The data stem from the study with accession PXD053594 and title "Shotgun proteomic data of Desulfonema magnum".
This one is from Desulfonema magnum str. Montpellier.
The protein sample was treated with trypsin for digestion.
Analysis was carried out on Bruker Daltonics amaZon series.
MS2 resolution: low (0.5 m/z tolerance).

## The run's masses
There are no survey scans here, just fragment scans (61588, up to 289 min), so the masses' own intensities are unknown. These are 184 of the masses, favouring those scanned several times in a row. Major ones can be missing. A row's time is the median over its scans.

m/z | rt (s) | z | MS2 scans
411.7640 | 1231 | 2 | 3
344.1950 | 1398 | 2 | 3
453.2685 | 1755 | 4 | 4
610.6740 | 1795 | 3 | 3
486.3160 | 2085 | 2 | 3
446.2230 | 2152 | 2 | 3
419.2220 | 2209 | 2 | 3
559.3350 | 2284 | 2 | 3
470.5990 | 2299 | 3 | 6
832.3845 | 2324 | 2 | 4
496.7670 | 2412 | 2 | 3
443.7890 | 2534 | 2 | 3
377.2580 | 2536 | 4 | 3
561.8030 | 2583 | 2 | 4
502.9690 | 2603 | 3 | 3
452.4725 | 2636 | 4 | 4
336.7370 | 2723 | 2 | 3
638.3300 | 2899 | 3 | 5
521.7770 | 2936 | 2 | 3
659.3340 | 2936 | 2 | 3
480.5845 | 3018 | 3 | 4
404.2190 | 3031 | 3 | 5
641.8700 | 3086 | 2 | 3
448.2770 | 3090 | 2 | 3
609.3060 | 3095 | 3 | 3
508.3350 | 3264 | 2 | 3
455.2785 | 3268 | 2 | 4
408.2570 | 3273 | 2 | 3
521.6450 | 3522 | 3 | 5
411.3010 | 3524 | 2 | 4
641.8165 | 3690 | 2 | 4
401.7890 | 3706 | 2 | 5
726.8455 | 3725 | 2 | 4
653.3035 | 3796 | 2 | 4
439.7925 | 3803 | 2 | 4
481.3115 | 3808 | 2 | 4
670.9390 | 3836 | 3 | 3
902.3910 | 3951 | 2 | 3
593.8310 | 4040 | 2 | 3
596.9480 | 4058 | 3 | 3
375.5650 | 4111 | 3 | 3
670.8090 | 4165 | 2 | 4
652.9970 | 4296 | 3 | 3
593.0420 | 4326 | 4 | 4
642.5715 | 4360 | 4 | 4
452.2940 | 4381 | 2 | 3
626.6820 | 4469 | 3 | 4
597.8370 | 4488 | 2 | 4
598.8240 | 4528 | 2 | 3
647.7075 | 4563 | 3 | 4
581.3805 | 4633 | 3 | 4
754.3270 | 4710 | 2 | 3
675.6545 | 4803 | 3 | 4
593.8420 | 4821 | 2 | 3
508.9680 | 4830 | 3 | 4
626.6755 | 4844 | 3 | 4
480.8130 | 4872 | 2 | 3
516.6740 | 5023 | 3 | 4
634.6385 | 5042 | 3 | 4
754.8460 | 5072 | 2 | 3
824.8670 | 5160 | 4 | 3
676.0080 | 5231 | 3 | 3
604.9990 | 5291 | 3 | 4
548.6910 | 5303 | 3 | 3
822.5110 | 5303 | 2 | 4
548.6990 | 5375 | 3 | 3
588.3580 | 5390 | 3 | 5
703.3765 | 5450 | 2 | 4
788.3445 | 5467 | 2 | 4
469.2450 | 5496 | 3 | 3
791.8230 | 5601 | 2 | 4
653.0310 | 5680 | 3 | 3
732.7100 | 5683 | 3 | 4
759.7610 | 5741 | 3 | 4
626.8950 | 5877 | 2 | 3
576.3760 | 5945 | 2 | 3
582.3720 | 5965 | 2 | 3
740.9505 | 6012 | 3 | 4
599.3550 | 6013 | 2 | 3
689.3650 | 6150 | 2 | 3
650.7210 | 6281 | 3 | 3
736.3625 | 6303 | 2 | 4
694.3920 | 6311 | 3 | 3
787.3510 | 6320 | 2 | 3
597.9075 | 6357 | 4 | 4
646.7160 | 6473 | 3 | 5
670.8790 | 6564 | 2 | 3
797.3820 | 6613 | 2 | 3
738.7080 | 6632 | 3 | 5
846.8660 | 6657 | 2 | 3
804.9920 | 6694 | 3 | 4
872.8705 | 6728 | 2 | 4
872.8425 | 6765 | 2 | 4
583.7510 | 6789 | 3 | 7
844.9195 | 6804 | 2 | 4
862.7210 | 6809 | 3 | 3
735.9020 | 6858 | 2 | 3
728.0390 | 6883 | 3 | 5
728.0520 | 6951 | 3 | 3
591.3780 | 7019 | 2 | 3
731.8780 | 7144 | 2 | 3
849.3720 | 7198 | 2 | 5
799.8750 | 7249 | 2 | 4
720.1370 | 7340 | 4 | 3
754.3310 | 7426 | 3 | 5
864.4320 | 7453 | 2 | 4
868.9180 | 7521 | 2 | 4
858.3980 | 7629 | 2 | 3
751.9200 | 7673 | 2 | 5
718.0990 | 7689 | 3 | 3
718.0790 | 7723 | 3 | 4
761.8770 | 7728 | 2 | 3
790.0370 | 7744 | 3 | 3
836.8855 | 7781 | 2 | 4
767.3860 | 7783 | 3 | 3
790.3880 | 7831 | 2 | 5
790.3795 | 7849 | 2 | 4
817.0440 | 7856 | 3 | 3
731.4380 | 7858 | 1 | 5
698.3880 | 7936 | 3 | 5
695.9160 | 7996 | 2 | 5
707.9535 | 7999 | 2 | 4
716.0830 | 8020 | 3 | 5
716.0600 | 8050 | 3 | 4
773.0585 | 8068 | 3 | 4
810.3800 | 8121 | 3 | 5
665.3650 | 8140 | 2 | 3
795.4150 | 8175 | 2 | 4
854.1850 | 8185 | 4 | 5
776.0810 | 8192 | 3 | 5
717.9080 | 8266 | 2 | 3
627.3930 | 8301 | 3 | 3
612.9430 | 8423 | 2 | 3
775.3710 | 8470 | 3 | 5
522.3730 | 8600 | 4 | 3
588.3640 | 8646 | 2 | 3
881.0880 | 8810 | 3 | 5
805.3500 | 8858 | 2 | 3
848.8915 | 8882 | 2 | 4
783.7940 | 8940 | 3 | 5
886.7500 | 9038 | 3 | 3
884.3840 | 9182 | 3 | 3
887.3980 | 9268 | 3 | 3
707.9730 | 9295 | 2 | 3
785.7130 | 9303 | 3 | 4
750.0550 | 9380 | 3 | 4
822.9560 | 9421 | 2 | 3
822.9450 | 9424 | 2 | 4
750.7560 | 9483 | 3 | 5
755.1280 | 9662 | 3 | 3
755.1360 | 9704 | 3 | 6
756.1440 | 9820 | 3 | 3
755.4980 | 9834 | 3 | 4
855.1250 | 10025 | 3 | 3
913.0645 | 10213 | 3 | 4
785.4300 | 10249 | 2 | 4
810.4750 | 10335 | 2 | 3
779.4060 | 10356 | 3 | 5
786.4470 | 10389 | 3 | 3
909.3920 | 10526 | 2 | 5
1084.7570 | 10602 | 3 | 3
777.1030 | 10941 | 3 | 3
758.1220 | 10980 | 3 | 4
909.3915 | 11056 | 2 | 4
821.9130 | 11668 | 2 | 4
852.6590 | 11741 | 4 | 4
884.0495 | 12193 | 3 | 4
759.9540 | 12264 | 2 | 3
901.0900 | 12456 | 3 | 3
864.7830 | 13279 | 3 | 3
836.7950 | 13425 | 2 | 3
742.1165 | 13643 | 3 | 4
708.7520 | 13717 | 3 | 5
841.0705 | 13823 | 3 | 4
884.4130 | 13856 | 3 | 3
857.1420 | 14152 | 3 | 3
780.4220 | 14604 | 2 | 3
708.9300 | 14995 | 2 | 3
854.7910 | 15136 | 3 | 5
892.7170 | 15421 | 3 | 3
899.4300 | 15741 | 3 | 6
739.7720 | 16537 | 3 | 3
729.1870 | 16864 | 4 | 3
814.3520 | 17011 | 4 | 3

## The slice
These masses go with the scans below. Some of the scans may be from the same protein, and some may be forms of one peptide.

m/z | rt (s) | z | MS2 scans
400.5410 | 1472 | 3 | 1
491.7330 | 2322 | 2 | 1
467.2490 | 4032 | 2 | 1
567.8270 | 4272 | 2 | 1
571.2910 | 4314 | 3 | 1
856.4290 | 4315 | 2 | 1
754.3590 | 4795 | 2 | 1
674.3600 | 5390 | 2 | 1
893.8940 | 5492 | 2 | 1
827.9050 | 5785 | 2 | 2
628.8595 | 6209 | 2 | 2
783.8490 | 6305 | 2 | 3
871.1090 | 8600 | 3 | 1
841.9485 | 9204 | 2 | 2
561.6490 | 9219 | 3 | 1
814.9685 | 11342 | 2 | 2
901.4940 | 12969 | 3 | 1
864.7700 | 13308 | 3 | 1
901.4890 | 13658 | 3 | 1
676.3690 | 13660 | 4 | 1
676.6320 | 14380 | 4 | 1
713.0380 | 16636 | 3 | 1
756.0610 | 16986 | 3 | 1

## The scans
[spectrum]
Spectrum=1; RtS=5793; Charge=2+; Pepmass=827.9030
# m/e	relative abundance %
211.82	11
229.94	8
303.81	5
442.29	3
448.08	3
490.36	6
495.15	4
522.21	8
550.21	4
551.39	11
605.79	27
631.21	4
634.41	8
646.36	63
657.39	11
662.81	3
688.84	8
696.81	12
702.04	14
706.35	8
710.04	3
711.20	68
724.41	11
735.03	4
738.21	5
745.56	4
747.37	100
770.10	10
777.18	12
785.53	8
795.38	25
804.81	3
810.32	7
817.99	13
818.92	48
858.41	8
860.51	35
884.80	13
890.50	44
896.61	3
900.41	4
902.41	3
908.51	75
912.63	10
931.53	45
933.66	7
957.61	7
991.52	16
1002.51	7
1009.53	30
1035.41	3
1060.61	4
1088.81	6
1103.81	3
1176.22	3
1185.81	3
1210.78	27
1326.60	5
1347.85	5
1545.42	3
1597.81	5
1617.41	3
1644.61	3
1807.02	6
Ions assigned:
- b4, 495.15
- y5, 646.36
- y13-H2O^2, 702.04
- b7-H2O, 706.35
- y13^2, 711.20
- b7, 724.41
- y6, 747.37
- b8, 795.38
- prec-H2O^2, 818.92
- y7, 860.51
- b9-H2O, 890.50
- b9, 908.51
- y8, 931.53
- b10-H2O, 991.52
- y9, 1002.51
- b10, 1009.53
Leading candidate: YAPYGTAAITPTC[+57.0215]LR 99%
Protein: Adenylylsulfate reductase, subunit alpha (aprA, A0A975BU68)

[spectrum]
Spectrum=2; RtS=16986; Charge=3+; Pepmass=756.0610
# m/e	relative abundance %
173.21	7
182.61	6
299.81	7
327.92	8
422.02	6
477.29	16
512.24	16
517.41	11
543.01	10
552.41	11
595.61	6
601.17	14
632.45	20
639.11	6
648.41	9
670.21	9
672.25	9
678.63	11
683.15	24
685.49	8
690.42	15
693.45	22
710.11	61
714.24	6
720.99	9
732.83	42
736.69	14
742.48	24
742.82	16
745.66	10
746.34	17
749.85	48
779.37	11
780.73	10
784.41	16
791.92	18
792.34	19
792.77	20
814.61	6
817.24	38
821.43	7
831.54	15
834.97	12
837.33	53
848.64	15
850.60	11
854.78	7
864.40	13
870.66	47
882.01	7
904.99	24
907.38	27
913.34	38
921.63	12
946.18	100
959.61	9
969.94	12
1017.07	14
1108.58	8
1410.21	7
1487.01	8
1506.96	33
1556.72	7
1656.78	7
Ions assigned:
- b10^2, 477.29
- b11^2, 543.01
- b5-H2O, 552.41
- y5-H2O, 632.45
- b6, 683.15
- y13^2, 685.49
- y15^2, 742.48
- prec-H2O^3, 749.85
- y16^2, 792.34
- b8-H2O, 821.43
- y17^2, 848.64
- b18^2, 882.01
- y18^2, 904.99
- b19^2, 946.18
Leading candidate: EVDILIVGGGMAAC[+57.0215]GTAFEVKK via the M+1 peak 65%; alternatively something else 35%
Protein: Adenylylsulfate reductase, subunit alpha (aprA, A0A975BU68), if the peptide is right

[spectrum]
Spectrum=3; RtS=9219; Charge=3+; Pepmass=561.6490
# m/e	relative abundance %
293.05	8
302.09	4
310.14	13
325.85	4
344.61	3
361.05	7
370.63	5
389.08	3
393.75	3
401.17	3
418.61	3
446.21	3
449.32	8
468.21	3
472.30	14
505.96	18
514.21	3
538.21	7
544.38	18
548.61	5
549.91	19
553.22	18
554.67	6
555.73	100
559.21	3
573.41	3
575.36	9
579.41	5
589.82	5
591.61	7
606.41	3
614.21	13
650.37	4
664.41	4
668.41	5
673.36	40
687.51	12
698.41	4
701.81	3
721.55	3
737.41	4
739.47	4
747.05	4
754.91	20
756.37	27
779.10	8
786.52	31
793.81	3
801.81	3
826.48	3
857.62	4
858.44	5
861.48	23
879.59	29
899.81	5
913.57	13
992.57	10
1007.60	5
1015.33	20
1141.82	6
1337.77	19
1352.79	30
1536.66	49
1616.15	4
Ions assigned:
- y2, 310.14
- y6^2, 393.75
- b10^2, 449.32
- b11^2, 505.96
- y4, 544.38
- prec-H2O^3, 555.73
- b13^2, 614.21
- b7-H2O, 650.37
- b7, 668.41
- y5, 673.36
- b14^2, 687.51
- b8-H2O, 721.55
- b8, 739.47
- y14-H2O^2, 747.05
- y14^2, 756.37
- y6, 786.52
- b9, 826.48
- y7, 857.62
- b10-H2O, 879.59
- b11-H2O, 992.57
- y9, 1015.33
- b15, 1536.66
Leading candidate: ATATPLIASAIESFYK 99%
Protein: 2-dehydropantoate 2-reductase (dnm_025910, A0A975BJS9)

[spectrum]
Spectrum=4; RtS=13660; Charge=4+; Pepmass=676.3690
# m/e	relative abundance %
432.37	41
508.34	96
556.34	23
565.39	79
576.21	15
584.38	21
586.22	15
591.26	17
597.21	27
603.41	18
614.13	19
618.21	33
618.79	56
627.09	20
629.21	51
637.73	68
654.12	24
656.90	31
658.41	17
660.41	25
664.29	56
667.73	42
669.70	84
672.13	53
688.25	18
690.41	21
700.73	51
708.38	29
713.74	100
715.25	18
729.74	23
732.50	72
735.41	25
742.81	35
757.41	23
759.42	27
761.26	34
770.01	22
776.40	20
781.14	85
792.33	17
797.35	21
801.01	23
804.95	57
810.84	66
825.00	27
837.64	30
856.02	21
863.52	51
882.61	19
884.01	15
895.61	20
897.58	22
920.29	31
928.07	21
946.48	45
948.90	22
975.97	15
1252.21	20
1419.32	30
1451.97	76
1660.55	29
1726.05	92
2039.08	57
Ions assigned:
- y9^2, 432.37
- y4, 508.34
- y5, 565.39
- y6, 664.29
- prec-H2O^4, 672.13
- y7, 735.41
- b13^2, 742.81
- y8, 792.33
- y9, 863.52
- b19, 2039.08
Leading candidate: VFIVELLLDANKENQIAGAVGFSVR 90%
Protein: Adenylylsulfate reductase, subunit alpha (aprA, A0A975BU68)

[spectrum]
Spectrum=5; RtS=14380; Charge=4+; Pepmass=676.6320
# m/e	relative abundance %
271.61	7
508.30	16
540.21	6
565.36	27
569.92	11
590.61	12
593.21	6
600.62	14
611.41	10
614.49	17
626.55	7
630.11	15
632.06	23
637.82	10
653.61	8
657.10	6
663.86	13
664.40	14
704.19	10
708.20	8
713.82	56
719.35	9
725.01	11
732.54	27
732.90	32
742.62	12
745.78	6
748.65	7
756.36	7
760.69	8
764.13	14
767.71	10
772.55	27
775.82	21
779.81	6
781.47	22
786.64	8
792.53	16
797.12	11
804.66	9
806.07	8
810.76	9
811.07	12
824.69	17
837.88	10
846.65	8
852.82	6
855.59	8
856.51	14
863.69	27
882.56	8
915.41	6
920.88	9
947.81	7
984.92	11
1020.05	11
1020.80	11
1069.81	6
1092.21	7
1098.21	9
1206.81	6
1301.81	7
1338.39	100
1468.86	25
Ions assigned:
- y4, 508.30
- y5, 565.36
- y6, 664.40
- y15-H2O^2 or a7, 786.64
- y8, 792.53
- b16^2, 920.88
- b18^2, 984.92
- b19^2, 1020.05
- b20^2, 1069.81
- b21^2, 1098.21
Leading candidate: VFIVELLLDANKENQIAGAVGFSVR via the M+1 peak 75%; alternatively VFIVELLLDANKEN[+0.9840]QIAGAVGFSVR 10%; alternatively something else 15%
Protein: Adenylylsulfate reductase, subunit alpha (aprA, A0A975BU68)

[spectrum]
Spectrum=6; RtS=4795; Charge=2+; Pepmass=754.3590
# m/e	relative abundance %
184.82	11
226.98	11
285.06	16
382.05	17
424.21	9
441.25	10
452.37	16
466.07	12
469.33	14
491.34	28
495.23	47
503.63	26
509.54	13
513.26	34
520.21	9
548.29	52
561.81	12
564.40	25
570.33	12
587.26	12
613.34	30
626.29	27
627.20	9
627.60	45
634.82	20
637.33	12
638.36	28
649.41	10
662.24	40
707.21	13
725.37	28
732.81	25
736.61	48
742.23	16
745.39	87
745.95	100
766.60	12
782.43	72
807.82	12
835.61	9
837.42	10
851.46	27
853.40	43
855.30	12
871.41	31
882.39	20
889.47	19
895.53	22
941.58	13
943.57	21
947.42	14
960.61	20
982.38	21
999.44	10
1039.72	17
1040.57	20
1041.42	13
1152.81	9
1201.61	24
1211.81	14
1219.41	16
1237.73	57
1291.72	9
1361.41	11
Ions assigned:
- a5, 441.25
- b5-NH3, 452.37
- b5, 469.33
- y5, 491.34
- y11^2, 520.21
- y6, 548.29
- b7-H2O, 637.33
- b7-NH3, 638.36
- y14^2, 662.24
- b8-NH3, 725.37
- b8, 742.23
- prec-H2O^2, 745.39
- y8, 766.60
- y9, 853.40
- b9-H2O, 871.41
- b9, 889.47
- b10-NH3, 943.57
- b10, 960.61
- y10, 982.38
- b11-H2O, 999.44
- y11, 1039.72
- y12, 1152.81
- b13-H2O, 1201.61
- b13, 1219.41
Leading candidate: ALNGLGESFAGSDAAK 99%
Protein: Adenylylsulfate reductase, subunit alpha (aprA, A0A975BU68)

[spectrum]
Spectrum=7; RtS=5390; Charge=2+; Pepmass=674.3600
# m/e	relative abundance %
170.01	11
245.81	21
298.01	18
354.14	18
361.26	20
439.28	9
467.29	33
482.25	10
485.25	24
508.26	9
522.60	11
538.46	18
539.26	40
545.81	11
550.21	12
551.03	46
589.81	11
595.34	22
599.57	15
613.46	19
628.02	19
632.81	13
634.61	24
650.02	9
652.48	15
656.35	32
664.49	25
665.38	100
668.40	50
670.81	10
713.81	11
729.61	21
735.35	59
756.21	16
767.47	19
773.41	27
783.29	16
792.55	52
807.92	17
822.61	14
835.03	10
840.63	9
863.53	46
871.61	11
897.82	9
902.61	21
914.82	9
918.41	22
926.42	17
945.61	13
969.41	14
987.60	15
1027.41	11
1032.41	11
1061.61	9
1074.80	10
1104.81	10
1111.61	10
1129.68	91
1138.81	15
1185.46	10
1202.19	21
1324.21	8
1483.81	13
Compared with scan 4, this peptide measures about 1354.74 Da lighter. The peaks in common include scan 4's y4, y6, y7, y8 and y9.
Ions assigned:
- b3-H2O, 354.14
- y3, 361.26
- b4-H2O, 467.29
- b4, 485.25
- y4, 508.26
- b5-H2O, 538.46
- b5-NH3, 539.26
- b6-H2O, 595.34
- b6, 613.46
- y6, 664.49
- prec-H2O^2, 665.38
- y7, 735.35
- b8, 783.29
- y8, 792.55
- b9, 840.63
- y9, 863.53
- b10-H2O, 969.41
- b10, 987.60
- y11, 1104.81
Leading candidate: ENQIAGAVGFSVR 99%
Protein: Adenylylsulfate reductase, subunit alpha (aprA, A0A975BU68)

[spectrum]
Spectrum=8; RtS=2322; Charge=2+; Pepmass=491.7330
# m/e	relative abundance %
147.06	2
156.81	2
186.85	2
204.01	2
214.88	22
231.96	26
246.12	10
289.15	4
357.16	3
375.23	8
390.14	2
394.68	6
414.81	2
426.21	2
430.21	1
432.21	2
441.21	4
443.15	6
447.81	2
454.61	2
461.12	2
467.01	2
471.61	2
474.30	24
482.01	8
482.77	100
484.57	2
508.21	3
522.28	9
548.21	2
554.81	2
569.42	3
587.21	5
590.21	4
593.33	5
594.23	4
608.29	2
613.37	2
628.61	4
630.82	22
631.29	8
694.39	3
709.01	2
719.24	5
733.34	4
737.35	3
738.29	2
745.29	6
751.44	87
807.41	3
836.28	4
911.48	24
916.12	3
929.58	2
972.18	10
Ions assigned:
- a2, 204.01
- b2, 231.96
- y2, 246.12
- b3, 289.15
- y3-H2O, 357.16
- y3, 375.23
- b4, 390.14
- b5-H2O, 443.15
- prec-H2O^2, 482.77
- y4, 522.28
- b6-H2O, 590.21
- y5, 593.33
- b6, 608.29
- y6, 694.39
- b7-H2O, 719.24
- y7-H2O, 733.34
- b7, 737.35
- b7+i, 738.29
- y7, 751.44
- b8, 836.28
- y8, 911.48
Leading candidate: AC[+57.0215]GTAFEVK 99%
Protein: Adenylylsulfate reductase, subunit alpha (aprA, A0A975BU68)

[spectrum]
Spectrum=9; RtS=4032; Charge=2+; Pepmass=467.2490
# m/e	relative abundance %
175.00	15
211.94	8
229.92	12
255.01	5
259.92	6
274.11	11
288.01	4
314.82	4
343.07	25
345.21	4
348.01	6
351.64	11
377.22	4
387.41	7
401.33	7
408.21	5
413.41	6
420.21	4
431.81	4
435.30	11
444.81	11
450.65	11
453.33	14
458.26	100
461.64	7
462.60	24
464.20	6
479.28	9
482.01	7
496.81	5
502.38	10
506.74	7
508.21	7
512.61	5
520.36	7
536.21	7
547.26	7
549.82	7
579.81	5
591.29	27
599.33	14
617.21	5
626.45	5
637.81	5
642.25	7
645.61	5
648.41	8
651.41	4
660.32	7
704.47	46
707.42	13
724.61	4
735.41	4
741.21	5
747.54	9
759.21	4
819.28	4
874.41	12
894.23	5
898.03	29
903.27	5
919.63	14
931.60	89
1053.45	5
Ions assigned:
- y1, 175.00
- b2-H2O, 211.94
- b2, 229.92
- y2, 274.11
- b3, 343.07
- prec-H2O^2, 458.26
- b5, 547.26
- y5, 591.29
- b6-H2O, 642.25
- b6, 660.32
- y6, 704.47
- b7-H2O, 741.21
- b7, 759.21
- y7, 819.28
Leading candidate: NDLM[+15.9949]GLVR 98%
Protein: Adenylylsulfate reductase, subunit alpha (aprA, A0A975BU68)

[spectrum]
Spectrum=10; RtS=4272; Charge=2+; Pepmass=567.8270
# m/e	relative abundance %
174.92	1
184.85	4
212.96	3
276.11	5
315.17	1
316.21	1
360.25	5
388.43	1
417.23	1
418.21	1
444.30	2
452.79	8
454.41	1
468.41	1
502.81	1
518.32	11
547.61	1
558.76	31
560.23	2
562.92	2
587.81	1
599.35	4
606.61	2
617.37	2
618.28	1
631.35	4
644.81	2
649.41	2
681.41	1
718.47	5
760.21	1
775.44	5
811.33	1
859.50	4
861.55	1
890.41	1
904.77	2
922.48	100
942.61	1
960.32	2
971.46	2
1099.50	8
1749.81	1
Ions assigned:
- y2, 276.11
- b3, 360.25
- b4, 417.23
- y8-H2O^2, 452.79
- y4, 518.32
- prec-H2O^2, 558.76
- b6-H2O, 599.35
- b6, 617.37
- b6+i, 618.28
- y5, 631.35
- y6, 718.47
- y7, 775.44
- b8, 859.50
- y8, 922.48
Leading candidate: IVFGSLNQTR 99%
Protein: Acyl-CoA dehydrogenase (acdA1, A0A975GL43)

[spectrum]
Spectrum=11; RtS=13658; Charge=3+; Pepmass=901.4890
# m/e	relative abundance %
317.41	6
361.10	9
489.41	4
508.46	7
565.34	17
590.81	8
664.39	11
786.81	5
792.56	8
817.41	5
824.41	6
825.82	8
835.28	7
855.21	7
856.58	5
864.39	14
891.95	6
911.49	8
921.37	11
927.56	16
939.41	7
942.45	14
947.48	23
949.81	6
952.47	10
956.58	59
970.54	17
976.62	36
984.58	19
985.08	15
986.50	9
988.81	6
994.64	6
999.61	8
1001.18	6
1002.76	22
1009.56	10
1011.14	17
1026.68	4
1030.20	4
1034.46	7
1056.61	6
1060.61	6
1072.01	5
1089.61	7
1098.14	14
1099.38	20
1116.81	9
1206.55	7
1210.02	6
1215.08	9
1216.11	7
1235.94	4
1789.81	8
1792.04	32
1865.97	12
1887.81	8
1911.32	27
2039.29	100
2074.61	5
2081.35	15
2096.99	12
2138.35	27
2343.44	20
The same neutral mass as scan 4, in a different charge state and at about the same time. Shared peaks include scan 4's b19, y4, y5, y6 and y8.
Ions assigned:
- y3, 361.10
- y4, 508.46
- y5, 565.34
- y6, 664.39
- y8, 792.56
- b15-H2O^2, 855.21
- b15^2, 864.39
- b8, 927.56
- b17-H2O^2 or b17-NH3^2, 947.48
- y10, 976.62
- b18^2, 984.58
- b19-H2O^2, 1011.14
- b20-H2O^2, 1060.61
- b21^2, 1098.14
- b23^2, 1215.08
- b17, 1911.32
- b19, 2039.29
- b20, 2138.35
- y22, 2343.44
Leading candidate: VFIVELLLDANKENQIAGAVGFSVR 90%
Protein: Adenylylsulfate reductase, subunit alpha (aprA, A0A975BU68)

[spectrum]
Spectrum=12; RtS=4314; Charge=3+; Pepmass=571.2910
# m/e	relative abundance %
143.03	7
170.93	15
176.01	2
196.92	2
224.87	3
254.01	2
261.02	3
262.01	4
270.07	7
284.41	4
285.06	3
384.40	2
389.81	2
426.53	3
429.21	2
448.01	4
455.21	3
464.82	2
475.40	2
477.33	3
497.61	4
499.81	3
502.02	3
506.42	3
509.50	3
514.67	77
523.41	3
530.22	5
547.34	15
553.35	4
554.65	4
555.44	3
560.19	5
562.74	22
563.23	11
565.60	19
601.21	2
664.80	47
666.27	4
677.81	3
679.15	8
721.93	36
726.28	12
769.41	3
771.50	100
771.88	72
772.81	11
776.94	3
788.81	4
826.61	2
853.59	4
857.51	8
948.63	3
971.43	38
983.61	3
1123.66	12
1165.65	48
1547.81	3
Ions assigned:
- a2, 143.03
- b2, 170.93
- b3, 270.07
- b4, 384.40
- y7^2, 389.81
- y14^3, 514.67
- b5-NH3, 530.22
- b5, 547.34
- y10^2, 554.65
- y12^2, 664.80
- y6, 679.15
- y13^2, 721.93
- b15^2, 769.41
- y14^2, 771.50
- y9, 948.63
- y11, 1165.65
Leading candidate: AVVNYGC[+57.0215]GLVNPGHVR 99%
Protein: 2-dehydropantoate 2-reductase (dnm_025910, A0A975BJS9)

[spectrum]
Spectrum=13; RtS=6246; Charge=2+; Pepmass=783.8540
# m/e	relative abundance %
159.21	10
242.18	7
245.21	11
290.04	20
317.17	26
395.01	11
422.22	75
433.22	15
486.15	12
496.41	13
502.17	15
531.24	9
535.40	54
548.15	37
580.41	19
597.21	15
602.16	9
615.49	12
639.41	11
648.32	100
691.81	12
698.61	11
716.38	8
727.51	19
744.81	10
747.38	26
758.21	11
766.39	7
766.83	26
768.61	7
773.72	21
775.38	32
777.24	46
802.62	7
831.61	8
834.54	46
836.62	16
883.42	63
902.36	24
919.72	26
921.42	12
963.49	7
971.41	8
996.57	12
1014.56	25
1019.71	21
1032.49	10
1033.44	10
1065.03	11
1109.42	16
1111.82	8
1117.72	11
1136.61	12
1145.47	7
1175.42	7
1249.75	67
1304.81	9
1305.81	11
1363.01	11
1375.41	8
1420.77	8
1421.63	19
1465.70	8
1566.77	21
Ions assigned:
- y2-NH3, 245.21
- a2, 290.04
- y3, 422.22
- b3, 433.22
- y4, 535.40
- b4, 548.15
- y5, 648.32
- b6-NH3, 716.38
- y6, 747.38
- b7-H2O, 802.62
- y7, 834.54
- b8-NH3, 902.36
- b9-H2O, 1014.56
- y9, 1019.71
- b9, 1032.49
- a10 or y10-NH3, 1117.72
- b10, 1145.47
- y11, 1249.75
- b11, 1305.81
- b12, 1420.77
Leading candidate: WMDDGQSVLLC[+57.0215]DK 99%
Protein: Adenylylsulfate reductase, subunit alpha (aprA, A0A975BU68)

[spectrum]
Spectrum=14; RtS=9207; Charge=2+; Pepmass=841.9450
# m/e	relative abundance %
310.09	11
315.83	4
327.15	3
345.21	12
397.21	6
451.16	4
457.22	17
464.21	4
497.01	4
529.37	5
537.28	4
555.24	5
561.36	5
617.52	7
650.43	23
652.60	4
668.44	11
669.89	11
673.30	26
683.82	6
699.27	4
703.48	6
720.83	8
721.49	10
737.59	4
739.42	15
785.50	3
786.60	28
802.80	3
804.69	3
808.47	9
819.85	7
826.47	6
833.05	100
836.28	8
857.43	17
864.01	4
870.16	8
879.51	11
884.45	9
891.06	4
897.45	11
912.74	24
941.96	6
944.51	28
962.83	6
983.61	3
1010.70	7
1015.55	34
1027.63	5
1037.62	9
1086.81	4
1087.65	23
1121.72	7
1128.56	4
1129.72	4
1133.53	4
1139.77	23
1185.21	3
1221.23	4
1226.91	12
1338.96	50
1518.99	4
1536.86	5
The same neutral mass as scan 3, in a different charge state and at about the same time. Shared peaks include that scan's b8, b9, b15, y2, y5, y6, y7 and y9.
Ions assigned:
- y2, 310.09
- b4-H2O, 327.15
- b4, 345.21
- y3, 457.22
- b6-H2O, 537.28
- b6, 555.24
- b7-H2O, 650.43
- b7, 668.44
- y12^2, 669.89
- y5, 673.30
- y13^2, 720.83
- b8-H2O, 721.49
- b8, 739.42
- y6, 786.60
- b9-H2O, 808.47
- b9, 826.47
- prec-H2O^2, 833.05
- y7, 857.43
- b10-H2O, 879.51
- b10, 897.45
- y8, 944.51
- b11, 1010.70
- y9, 1015.55
- b12-H2O, 1121.72
- y10, 1128.56
- b12, 1139.77
- b13, 1226.91
- y12, 1338.96
- b15-H2O, 1518.99
- b15, 1536.86
Leading candidate: ATATPLIASAIESFYK 99%
Protein: 2-dehydropantoate 2-reductase (dnm_025910, A0A975BJS9)

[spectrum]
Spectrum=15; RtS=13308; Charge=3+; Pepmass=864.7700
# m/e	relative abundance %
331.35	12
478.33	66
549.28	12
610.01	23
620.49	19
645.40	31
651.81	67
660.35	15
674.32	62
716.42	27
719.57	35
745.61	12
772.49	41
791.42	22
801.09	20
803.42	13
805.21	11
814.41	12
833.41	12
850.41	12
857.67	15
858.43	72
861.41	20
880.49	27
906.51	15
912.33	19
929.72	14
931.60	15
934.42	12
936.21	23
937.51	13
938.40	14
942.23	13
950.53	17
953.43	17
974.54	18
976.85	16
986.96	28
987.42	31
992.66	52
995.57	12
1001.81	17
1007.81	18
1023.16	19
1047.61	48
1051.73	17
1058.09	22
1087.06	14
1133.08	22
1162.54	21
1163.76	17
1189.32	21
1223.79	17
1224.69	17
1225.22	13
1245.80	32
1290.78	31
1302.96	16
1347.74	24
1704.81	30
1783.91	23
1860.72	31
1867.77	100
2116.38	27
Ions assigned:
- y3, 331.35
- y4, 478.33
- y5, 549.28
- y6, 620.49
- b6, 645.40
- y13^2, 651.81
- b14^2, 674.32
- y7, 719.57
- y16^2 or b16^2, 772.49
- b17^2, 801.09
- y18^2, 857.67
- b8-H2O, 861.41
- b19^2, 937.51
- b9, 950.53
- y20^2 or y9-H2O, 974.54
- b20^2, 987.42
- y9, 992.66
- b22^2, 1058.09
- y22^2, 1087.06
- b11, 1162.54
- b25^2, 1223.79
- y12, 1245.80
- b13, 1290.78
- y13, 1302.96
- b14, 1347.74
Leading candidate: TGFNPQSFAVIGAGPVGC[+57.0215]IVAAFLAK 99%
Protein: 2-dehydropantoate 2-reductase (dnm_025910, A0A975BJS9)

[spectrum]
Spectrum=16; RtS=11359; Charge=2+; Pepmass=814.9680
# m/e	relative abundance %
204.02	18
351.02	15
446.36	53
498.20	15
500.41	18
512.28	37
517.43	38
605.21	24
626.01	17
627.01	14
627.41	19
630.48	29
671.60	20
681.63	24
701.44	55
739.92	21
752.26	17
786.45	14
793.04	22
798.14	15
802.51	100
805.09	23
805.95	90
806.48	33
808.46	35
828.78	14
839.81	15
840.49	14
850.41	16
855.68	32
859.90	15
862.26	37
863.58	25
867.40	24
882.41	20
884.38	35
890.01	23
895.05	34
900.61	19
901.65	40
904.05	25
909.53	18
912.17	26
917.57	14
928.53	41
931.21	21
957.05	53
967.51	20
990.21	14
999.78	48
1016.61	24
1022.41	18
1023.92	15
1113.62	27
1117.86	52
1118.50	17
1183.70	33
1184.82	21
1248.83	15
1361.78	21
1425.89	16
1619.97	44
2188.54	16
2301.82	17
Ions assigned:
- y4, 446.36
- y5-NH3, 500.41
- b5, 512.28
- y5, 517.43
- b6, 627.41
- y6, 630.48
- y13^2, 681.63
- y7, 701.44
- y15^2, 786.45
- y8, 802.51
- prec-H2O^2, 805.95
- a9, 900.61
- y9, 901.65
- b9, 928.53
- b10, 999.78
- y11, 1117.86
- b12, 1183.70
- b12+i, 1184.82
- y12, 1248.83
- y13, 1361.78
- b14, 1425.89
Leading candidate: GPILMDTVTALAELGK 99%
Protein: Adenylylsulfate reductase, subunit alpha (aprA, A0A975BU68)

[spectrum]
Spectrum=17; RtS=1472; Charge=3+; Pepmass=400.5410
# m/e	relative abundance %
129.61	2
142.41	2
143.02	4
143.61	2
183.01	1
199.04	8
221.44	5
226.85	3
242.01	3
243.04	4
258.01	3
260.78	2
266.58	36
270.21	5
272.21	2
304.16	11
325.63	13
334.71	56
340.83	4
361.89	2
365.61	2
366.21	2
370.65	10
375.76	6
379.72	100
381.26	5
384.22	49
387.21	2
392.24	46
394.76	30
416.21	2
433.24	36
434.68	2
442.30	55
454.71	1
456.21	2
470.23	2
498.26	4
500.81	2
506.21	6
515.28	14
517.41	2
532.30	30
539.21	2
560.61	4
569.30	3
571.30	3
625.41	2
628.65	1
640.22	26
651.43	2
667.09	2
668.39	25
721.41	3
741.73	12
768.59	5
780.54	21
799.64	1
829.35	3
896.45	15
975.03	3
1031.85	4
Ions assigned:
- y4^2, 266.58
- b5^2, 270.21
- y2, 304.16
- b6-H2O^2, 325.63
- b6^2, 334.71
- y6-H2O^2, 370.65
- y6^2, 379.72
- b7^2, 384.22
- prec-H2O^3, 394.76
- y3-NH3, 416.21
- y3, 433.24
- b4, 442.30
- y8^2 or y4-NH3, 515.28
- y4, 532.30
- b6, 668.39
- b8, 896.45
Leading candidate: AVRDPEVEER 99%
Protein: Adenylylsulfate reductase, subunit alpha (aprA, A0A975BU68)

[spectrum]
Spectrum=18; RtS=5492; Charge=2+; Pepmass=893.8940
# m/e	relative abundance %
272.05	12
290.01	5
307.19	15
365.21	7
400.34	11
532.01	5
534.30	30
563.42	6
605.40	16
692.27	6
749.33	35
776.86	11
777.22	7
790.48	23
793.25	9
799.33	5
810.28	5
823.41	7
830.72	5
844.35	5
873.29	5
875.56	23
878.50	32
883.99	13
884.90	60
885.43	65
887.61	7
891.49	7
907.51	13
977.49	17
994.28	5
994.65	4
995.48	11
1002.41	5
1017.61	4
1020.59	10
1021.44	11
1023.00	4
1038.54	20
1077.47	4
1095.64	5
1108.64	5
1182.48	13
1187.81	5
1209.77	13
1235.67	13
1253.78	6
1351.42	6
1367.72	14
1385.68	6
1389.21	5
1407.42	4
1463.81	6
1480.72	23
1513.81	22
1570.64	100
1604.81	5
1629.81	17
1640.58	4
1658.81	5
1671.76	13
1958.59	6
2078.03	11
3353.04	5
Ions assigned:
- y2-NH3, 290.01
- y2, 307.19
- y4, 534.30
- y5, 605.40
- y6, 692.27
- y7, 749.33
- y14-H2O^2, 776.86
- b7-NH3, 793.25
- b7, 810.28
- y8, 878.50
- prec-H2O^2, 884.90
- b8-H2O, 891.49
- y9, 977.49
- b9-H2O, 1020.59
- b9-NH3, 1021.44
- b9, 1038.54
- b10-H2O, 1077.47
- b10, 1095.64
- y10, 1108.64
- b11, 1182.48
- y11, 1209.77
- b12-H2O, 1235.67
- b12, 1253.78
- b13, 1367.72
- b14-NH3, 1463.81
- b14, 1480.72
- y14, 1570.64
- b15, 1640.58
- y15, 1671.76
Leading candidate: DTPTYTMVEGSANIC[+57.0215]K 99%
Protein: Acyl-CoA dehydrogenase (acdA1, A0A975GL43)

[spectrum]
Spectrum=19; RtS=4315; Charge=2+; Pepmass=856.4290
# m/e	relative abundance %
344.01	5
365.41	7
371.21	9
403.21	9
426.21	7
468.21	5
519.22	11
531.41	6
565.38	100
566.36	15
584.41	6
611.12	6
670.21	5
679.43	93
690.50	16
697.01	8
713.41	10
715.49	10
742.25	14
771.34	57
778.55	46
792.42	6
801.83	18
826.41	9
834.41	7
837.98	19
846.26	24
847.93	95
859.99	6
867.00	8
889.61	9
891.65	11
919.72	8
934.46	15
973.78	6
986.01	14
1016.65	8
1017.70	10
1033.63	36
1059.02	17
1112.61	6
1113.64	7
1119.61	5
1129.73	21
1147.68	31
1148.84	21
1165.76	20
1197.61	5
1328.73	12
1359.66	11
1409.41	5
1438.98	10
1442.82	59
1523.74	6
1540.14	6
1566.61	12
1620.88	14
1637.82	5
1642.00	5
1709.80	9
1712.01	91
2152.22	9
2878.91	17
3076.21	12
The same neutral mass as scan 12, at another charge and at about the same time. Recurring here: scan 12's y6, y11 and y14^2.
Ions assigned:
- y4, 468.21
- y5, 565.38
- y5+i, 566.36
- y6, 679.43
- y14^2, 771.34
- y7, 778.55
- prec-H2O^2, 847.93
- y8, 891.65
- b9, 934.46
- b10-NH3, 1016.65
- b10, 1033.63
- a11, 1119.61
- b11-H2O, 1129.73
- b11, 1147.68
- b11+i, 1148.84
- y11, 1165.76
- y12, 1328.73
- b14, 1438.98
- y13, 1442.82
- y14-H2O, 1523.74
Leading candidate: AVVNYGC[+57.0215]GLVNPGHVR 99%
Protein: 2-dehydropantoate 2-reductase (dnm_025910, A0A975BJS9)

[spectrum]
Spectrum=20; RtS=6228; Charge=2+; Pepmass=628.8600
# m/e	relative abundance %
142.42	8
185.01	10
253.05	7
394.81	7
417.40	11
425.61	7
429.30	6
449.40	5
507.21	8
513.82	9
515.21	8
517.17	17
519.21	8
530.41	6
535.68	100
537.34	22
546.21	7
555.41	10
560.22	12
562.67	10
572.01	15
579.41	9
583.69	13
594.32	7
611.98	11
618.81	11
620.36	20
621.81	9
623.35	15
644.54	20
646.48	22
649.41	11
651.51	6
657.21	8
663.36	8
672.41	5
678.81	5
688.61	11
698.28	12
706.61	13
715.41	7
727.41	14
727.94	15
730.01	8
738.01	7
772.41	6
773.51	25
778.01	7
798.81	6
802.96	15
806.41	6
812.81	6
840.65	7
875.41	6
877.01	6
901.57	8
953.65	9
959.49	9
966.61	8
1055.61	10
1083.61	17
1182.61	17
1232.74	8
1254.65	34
Ions assigned:
- b2, 185.01
- y3, 417.40
- y4, 530.41
- y5, 644.54
- b7, 727.41
- y6, 773.51
- b8, 840.65
- b9, 953.65
- y8, 959.49
- y9-NH3, 1055.61
Leading candidate: LALGEENILER 99%
Protein: Adenylylsulfate reductase, subunit alpha (aprA, A0A975BU68)

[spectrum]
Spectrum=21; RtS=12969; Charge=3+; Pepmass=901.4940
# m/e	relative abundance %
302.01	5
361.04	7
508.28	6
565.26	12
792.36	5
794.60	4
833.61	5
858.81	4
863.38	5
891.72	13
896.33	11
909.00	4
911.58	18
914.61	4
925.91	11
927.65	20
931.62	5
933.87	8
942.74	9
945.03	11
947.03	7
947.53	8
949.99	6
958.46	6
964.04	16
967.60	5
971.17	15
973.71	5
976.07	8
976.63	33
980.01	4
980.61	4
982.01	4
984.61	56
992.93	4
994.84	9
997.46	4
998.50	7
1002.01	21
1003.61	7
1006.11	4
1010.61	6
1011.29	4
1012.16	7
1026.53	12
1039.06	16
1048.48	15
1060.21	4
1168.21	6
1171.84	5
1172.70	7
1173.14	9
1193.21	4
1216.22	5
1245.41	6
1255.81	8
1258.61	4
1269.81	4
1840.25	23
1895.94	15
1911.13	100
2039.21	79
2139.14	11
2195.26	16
The same neutral mass as scan 4, in a different charge state, but 12 min earlier. Recurring here: scan 4's b19, y4, y5 and y8.
Ions assigned:
- y4, 508.28
- y5, 565.26
- y8, 792.36
- b16-H2O^2, 911.58
- b8, 927.65
- y18^2, 945.03
- y10, 976.63
- b18^2, 984.61
- y19^2, 1002.01
- b19-H2O^2, 1011.29
- b22^2, 1171.84
- b24-H2O^2, 1255.81
- b16, 1840.25
- b17, 1911.13
- b19, 2039.21
- b21, 2195.26
Leading candidate: VFIVELLLDANKENQIAGAVGFSVR 90%
Protein: Adenylylsulfate reductase, subunit alpha (aprA, A0A975BU68)

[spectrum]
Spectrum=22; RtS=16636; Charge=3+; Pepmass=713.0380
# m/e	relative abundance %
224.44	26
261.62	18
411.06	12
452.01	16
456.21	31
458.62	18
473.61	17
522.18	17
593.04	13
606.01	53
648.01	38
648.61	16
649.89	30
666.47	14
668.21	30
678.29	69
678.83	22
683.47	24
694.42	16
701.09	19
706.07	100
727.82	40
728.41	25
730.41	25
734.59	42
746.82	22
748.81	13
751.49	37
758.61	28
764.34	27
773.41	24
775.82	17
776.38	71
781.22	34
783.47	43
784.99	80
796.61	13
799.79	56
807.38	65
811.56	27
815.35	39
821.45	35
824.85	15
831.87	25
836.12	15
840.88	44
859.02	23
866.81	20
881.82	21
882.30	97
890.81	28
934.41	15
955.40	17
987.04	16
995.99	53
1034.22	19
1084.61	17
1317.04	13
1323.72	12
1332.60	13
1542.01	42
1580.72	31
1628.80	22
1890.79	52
Against scan 8, this peptide measures about 1154.64 Da heavier. Shared peaks include that scan's y4, y6 and y7.
Ions assigned:
- y4^2, 261.62
- y8^2, 456.21
- y4, 522.18
- y11^2, 593.04
- y13^2, 649.89
- y14^2, 678.29
- b6, 683.47
- y6, 694.42
- y15^2, 727.82
- y7, 751.49
- y16-NH3^2 or y16-H2O^2, 775.82
- a8, 811.56
- b8-H2O, 821.45
- y17-H2O^2, 831.87
- y17^2, 840.88
- b18^2, 882.30
- y19^2, 955.40
- b20-H2O^2, 987.04
- b20^2, 995.99
- b11, 1084.61
Leading candidate: EVDILIVGGGMAAC[+57.0215]GTAFEVK 99%
Protein: Adenylylsulfate reductase, subunit alpha (aprA, A0A975BU68)

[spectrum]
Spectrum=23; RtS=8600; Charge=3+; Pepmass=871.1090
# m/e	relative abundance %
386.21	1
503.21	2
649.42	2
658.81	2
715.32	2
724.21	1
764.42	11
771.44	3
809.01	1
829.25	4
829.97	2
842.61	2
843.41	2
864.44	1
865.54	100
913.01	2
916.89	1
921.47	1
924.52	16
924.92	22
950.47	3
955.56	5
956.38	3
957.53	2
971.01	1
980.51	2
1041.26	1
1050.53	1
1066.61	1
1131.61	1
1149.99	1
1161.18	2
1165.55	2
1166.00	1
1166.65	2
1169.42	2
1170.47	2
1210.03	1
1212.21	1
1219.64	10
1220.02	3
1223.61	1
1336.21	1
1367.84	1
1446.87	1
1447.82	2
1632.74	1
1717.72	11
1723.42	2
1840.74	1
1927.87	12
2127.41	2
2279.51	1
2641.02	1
Ions assigned:
- b5, 386.21
- y6, 764.42
- b9, 771.44
- y14^2, 829.25
- y7, 865.54
- b19^2, 924.92
- b11, 955.56
- b11+i, 956.38
- y10, 1165.55
- b23^2, 1169.42
- b15, 1446.87
- y17, 1927.87
Leading candidate: SGAVAQGLSAINTYIGENTPDDYVR 90%
Protein: Adenylylsulfate reductase, subunit alpha (aprA, A0A975BU68)

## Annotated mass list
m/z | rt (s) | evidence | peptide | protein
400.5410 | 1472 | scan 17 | AVRDPEVEER | aprA
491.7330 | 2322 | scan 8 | AC[+57.0215]GTAFEVK | aprA
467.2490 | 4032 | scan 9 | NDLM[+15.9949]GLVR | aprA
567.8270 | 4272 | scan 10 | IVFGSLNQTR | acdA1
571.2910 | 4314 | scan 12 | AVVNYGC[+57.0215]GLVNPGHVR | 2-dehydropantoate 2-reductase (A0A975BJS9)
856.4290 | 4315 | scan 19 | AVVNYGC[+57.0215]GLVNPGHVR | 2-dehydropantoate 2-reductase (A0A975BJS9)
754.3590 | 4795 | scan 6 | ALNGLGESFAGSDAAK | aprA
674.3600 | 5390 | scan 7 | ENQIAGAVGFSVR | aprA
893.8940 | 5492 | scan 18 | DTPTYTMVEGSANIC[+57.0215]K | acdA1
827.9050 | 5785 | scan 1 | YAPYGTAAITPTC[+57.0215]LR | aprA
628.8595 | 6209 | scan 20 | LALGEENILER | aprA
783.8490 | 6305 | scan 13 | WMDDGQSVLLC[+57.0215]DK | aprA
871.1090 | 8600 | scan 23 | SGAVAQGLSAINTYIGENTPDDYVR | aprA
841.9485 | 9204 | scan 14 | ATATPLIASAIESFYK | 2-dehydropantoate 2-reductase (A0A975BJS9)
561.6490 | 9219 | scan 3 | ATATPLIASAIESFYK | 2-dehydropantoate 2-reductase (A0A975BJS9)
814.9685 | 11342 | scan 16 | GPILMDTVTALAELGK | aprA
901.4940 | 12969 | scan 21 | VFIVELLLDANKENQIAGAVGFSVR | aprA
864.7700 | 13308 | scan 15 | TGFNPQSFAVIGAGPVGC[+57.0215]IVAAFLAK | 2-dehydropantoate 2-reductase (A0A975BJS9)
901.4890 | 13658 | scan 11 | VFIVELLLDANKENQIAGAVGFSVR | aprA
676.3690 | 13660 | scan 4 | VFIVELLLDANKENQIAGAVGFSVR | aprA
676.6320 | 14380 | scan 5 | VFIVELLLDANKENQIAGAVGFSVR via the M+1 peak (uncertain) | aprA
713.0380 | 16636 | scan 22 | EVDILIVGGGMAAC[+57.0215]GTAFEVK | aprA
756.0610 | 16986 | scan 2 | EVDILIVGGGMAAC[+57.0215]GTAFEVKK via the M+1 peak (uncertain) | aprA, if the peptide is right

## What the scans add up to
- Scans 1, 4, 5, 6, 7, 8, 9, 11, 13, 16, 17, 20, 21, 22 and 23: 12 peptides of Adenylylsulfate reductase, subunit alpha (aprA, A0A975BU68). These scans cover residues 13-43, 45-57, 63-87, 91-98, 175-210, 296-311, 317-331 and 344-359 of its 660 residues. Scan 2 may belong here too.
- Scans 3, 12, 14, 15 and 19: 3 peptides of 2-dehydropantoate 2-reductase (dnm_025910, A0A975BJS9). These scans cover residues 5-30, 89-104 and 134-149 of its 315 residues.
- Scans 10 and 18: 2 peptides of Acyl-CoA dehydrogenase (acdA1, A0A975GL43). These scans cover residues 237-246 and 359-374 of its 389 residues.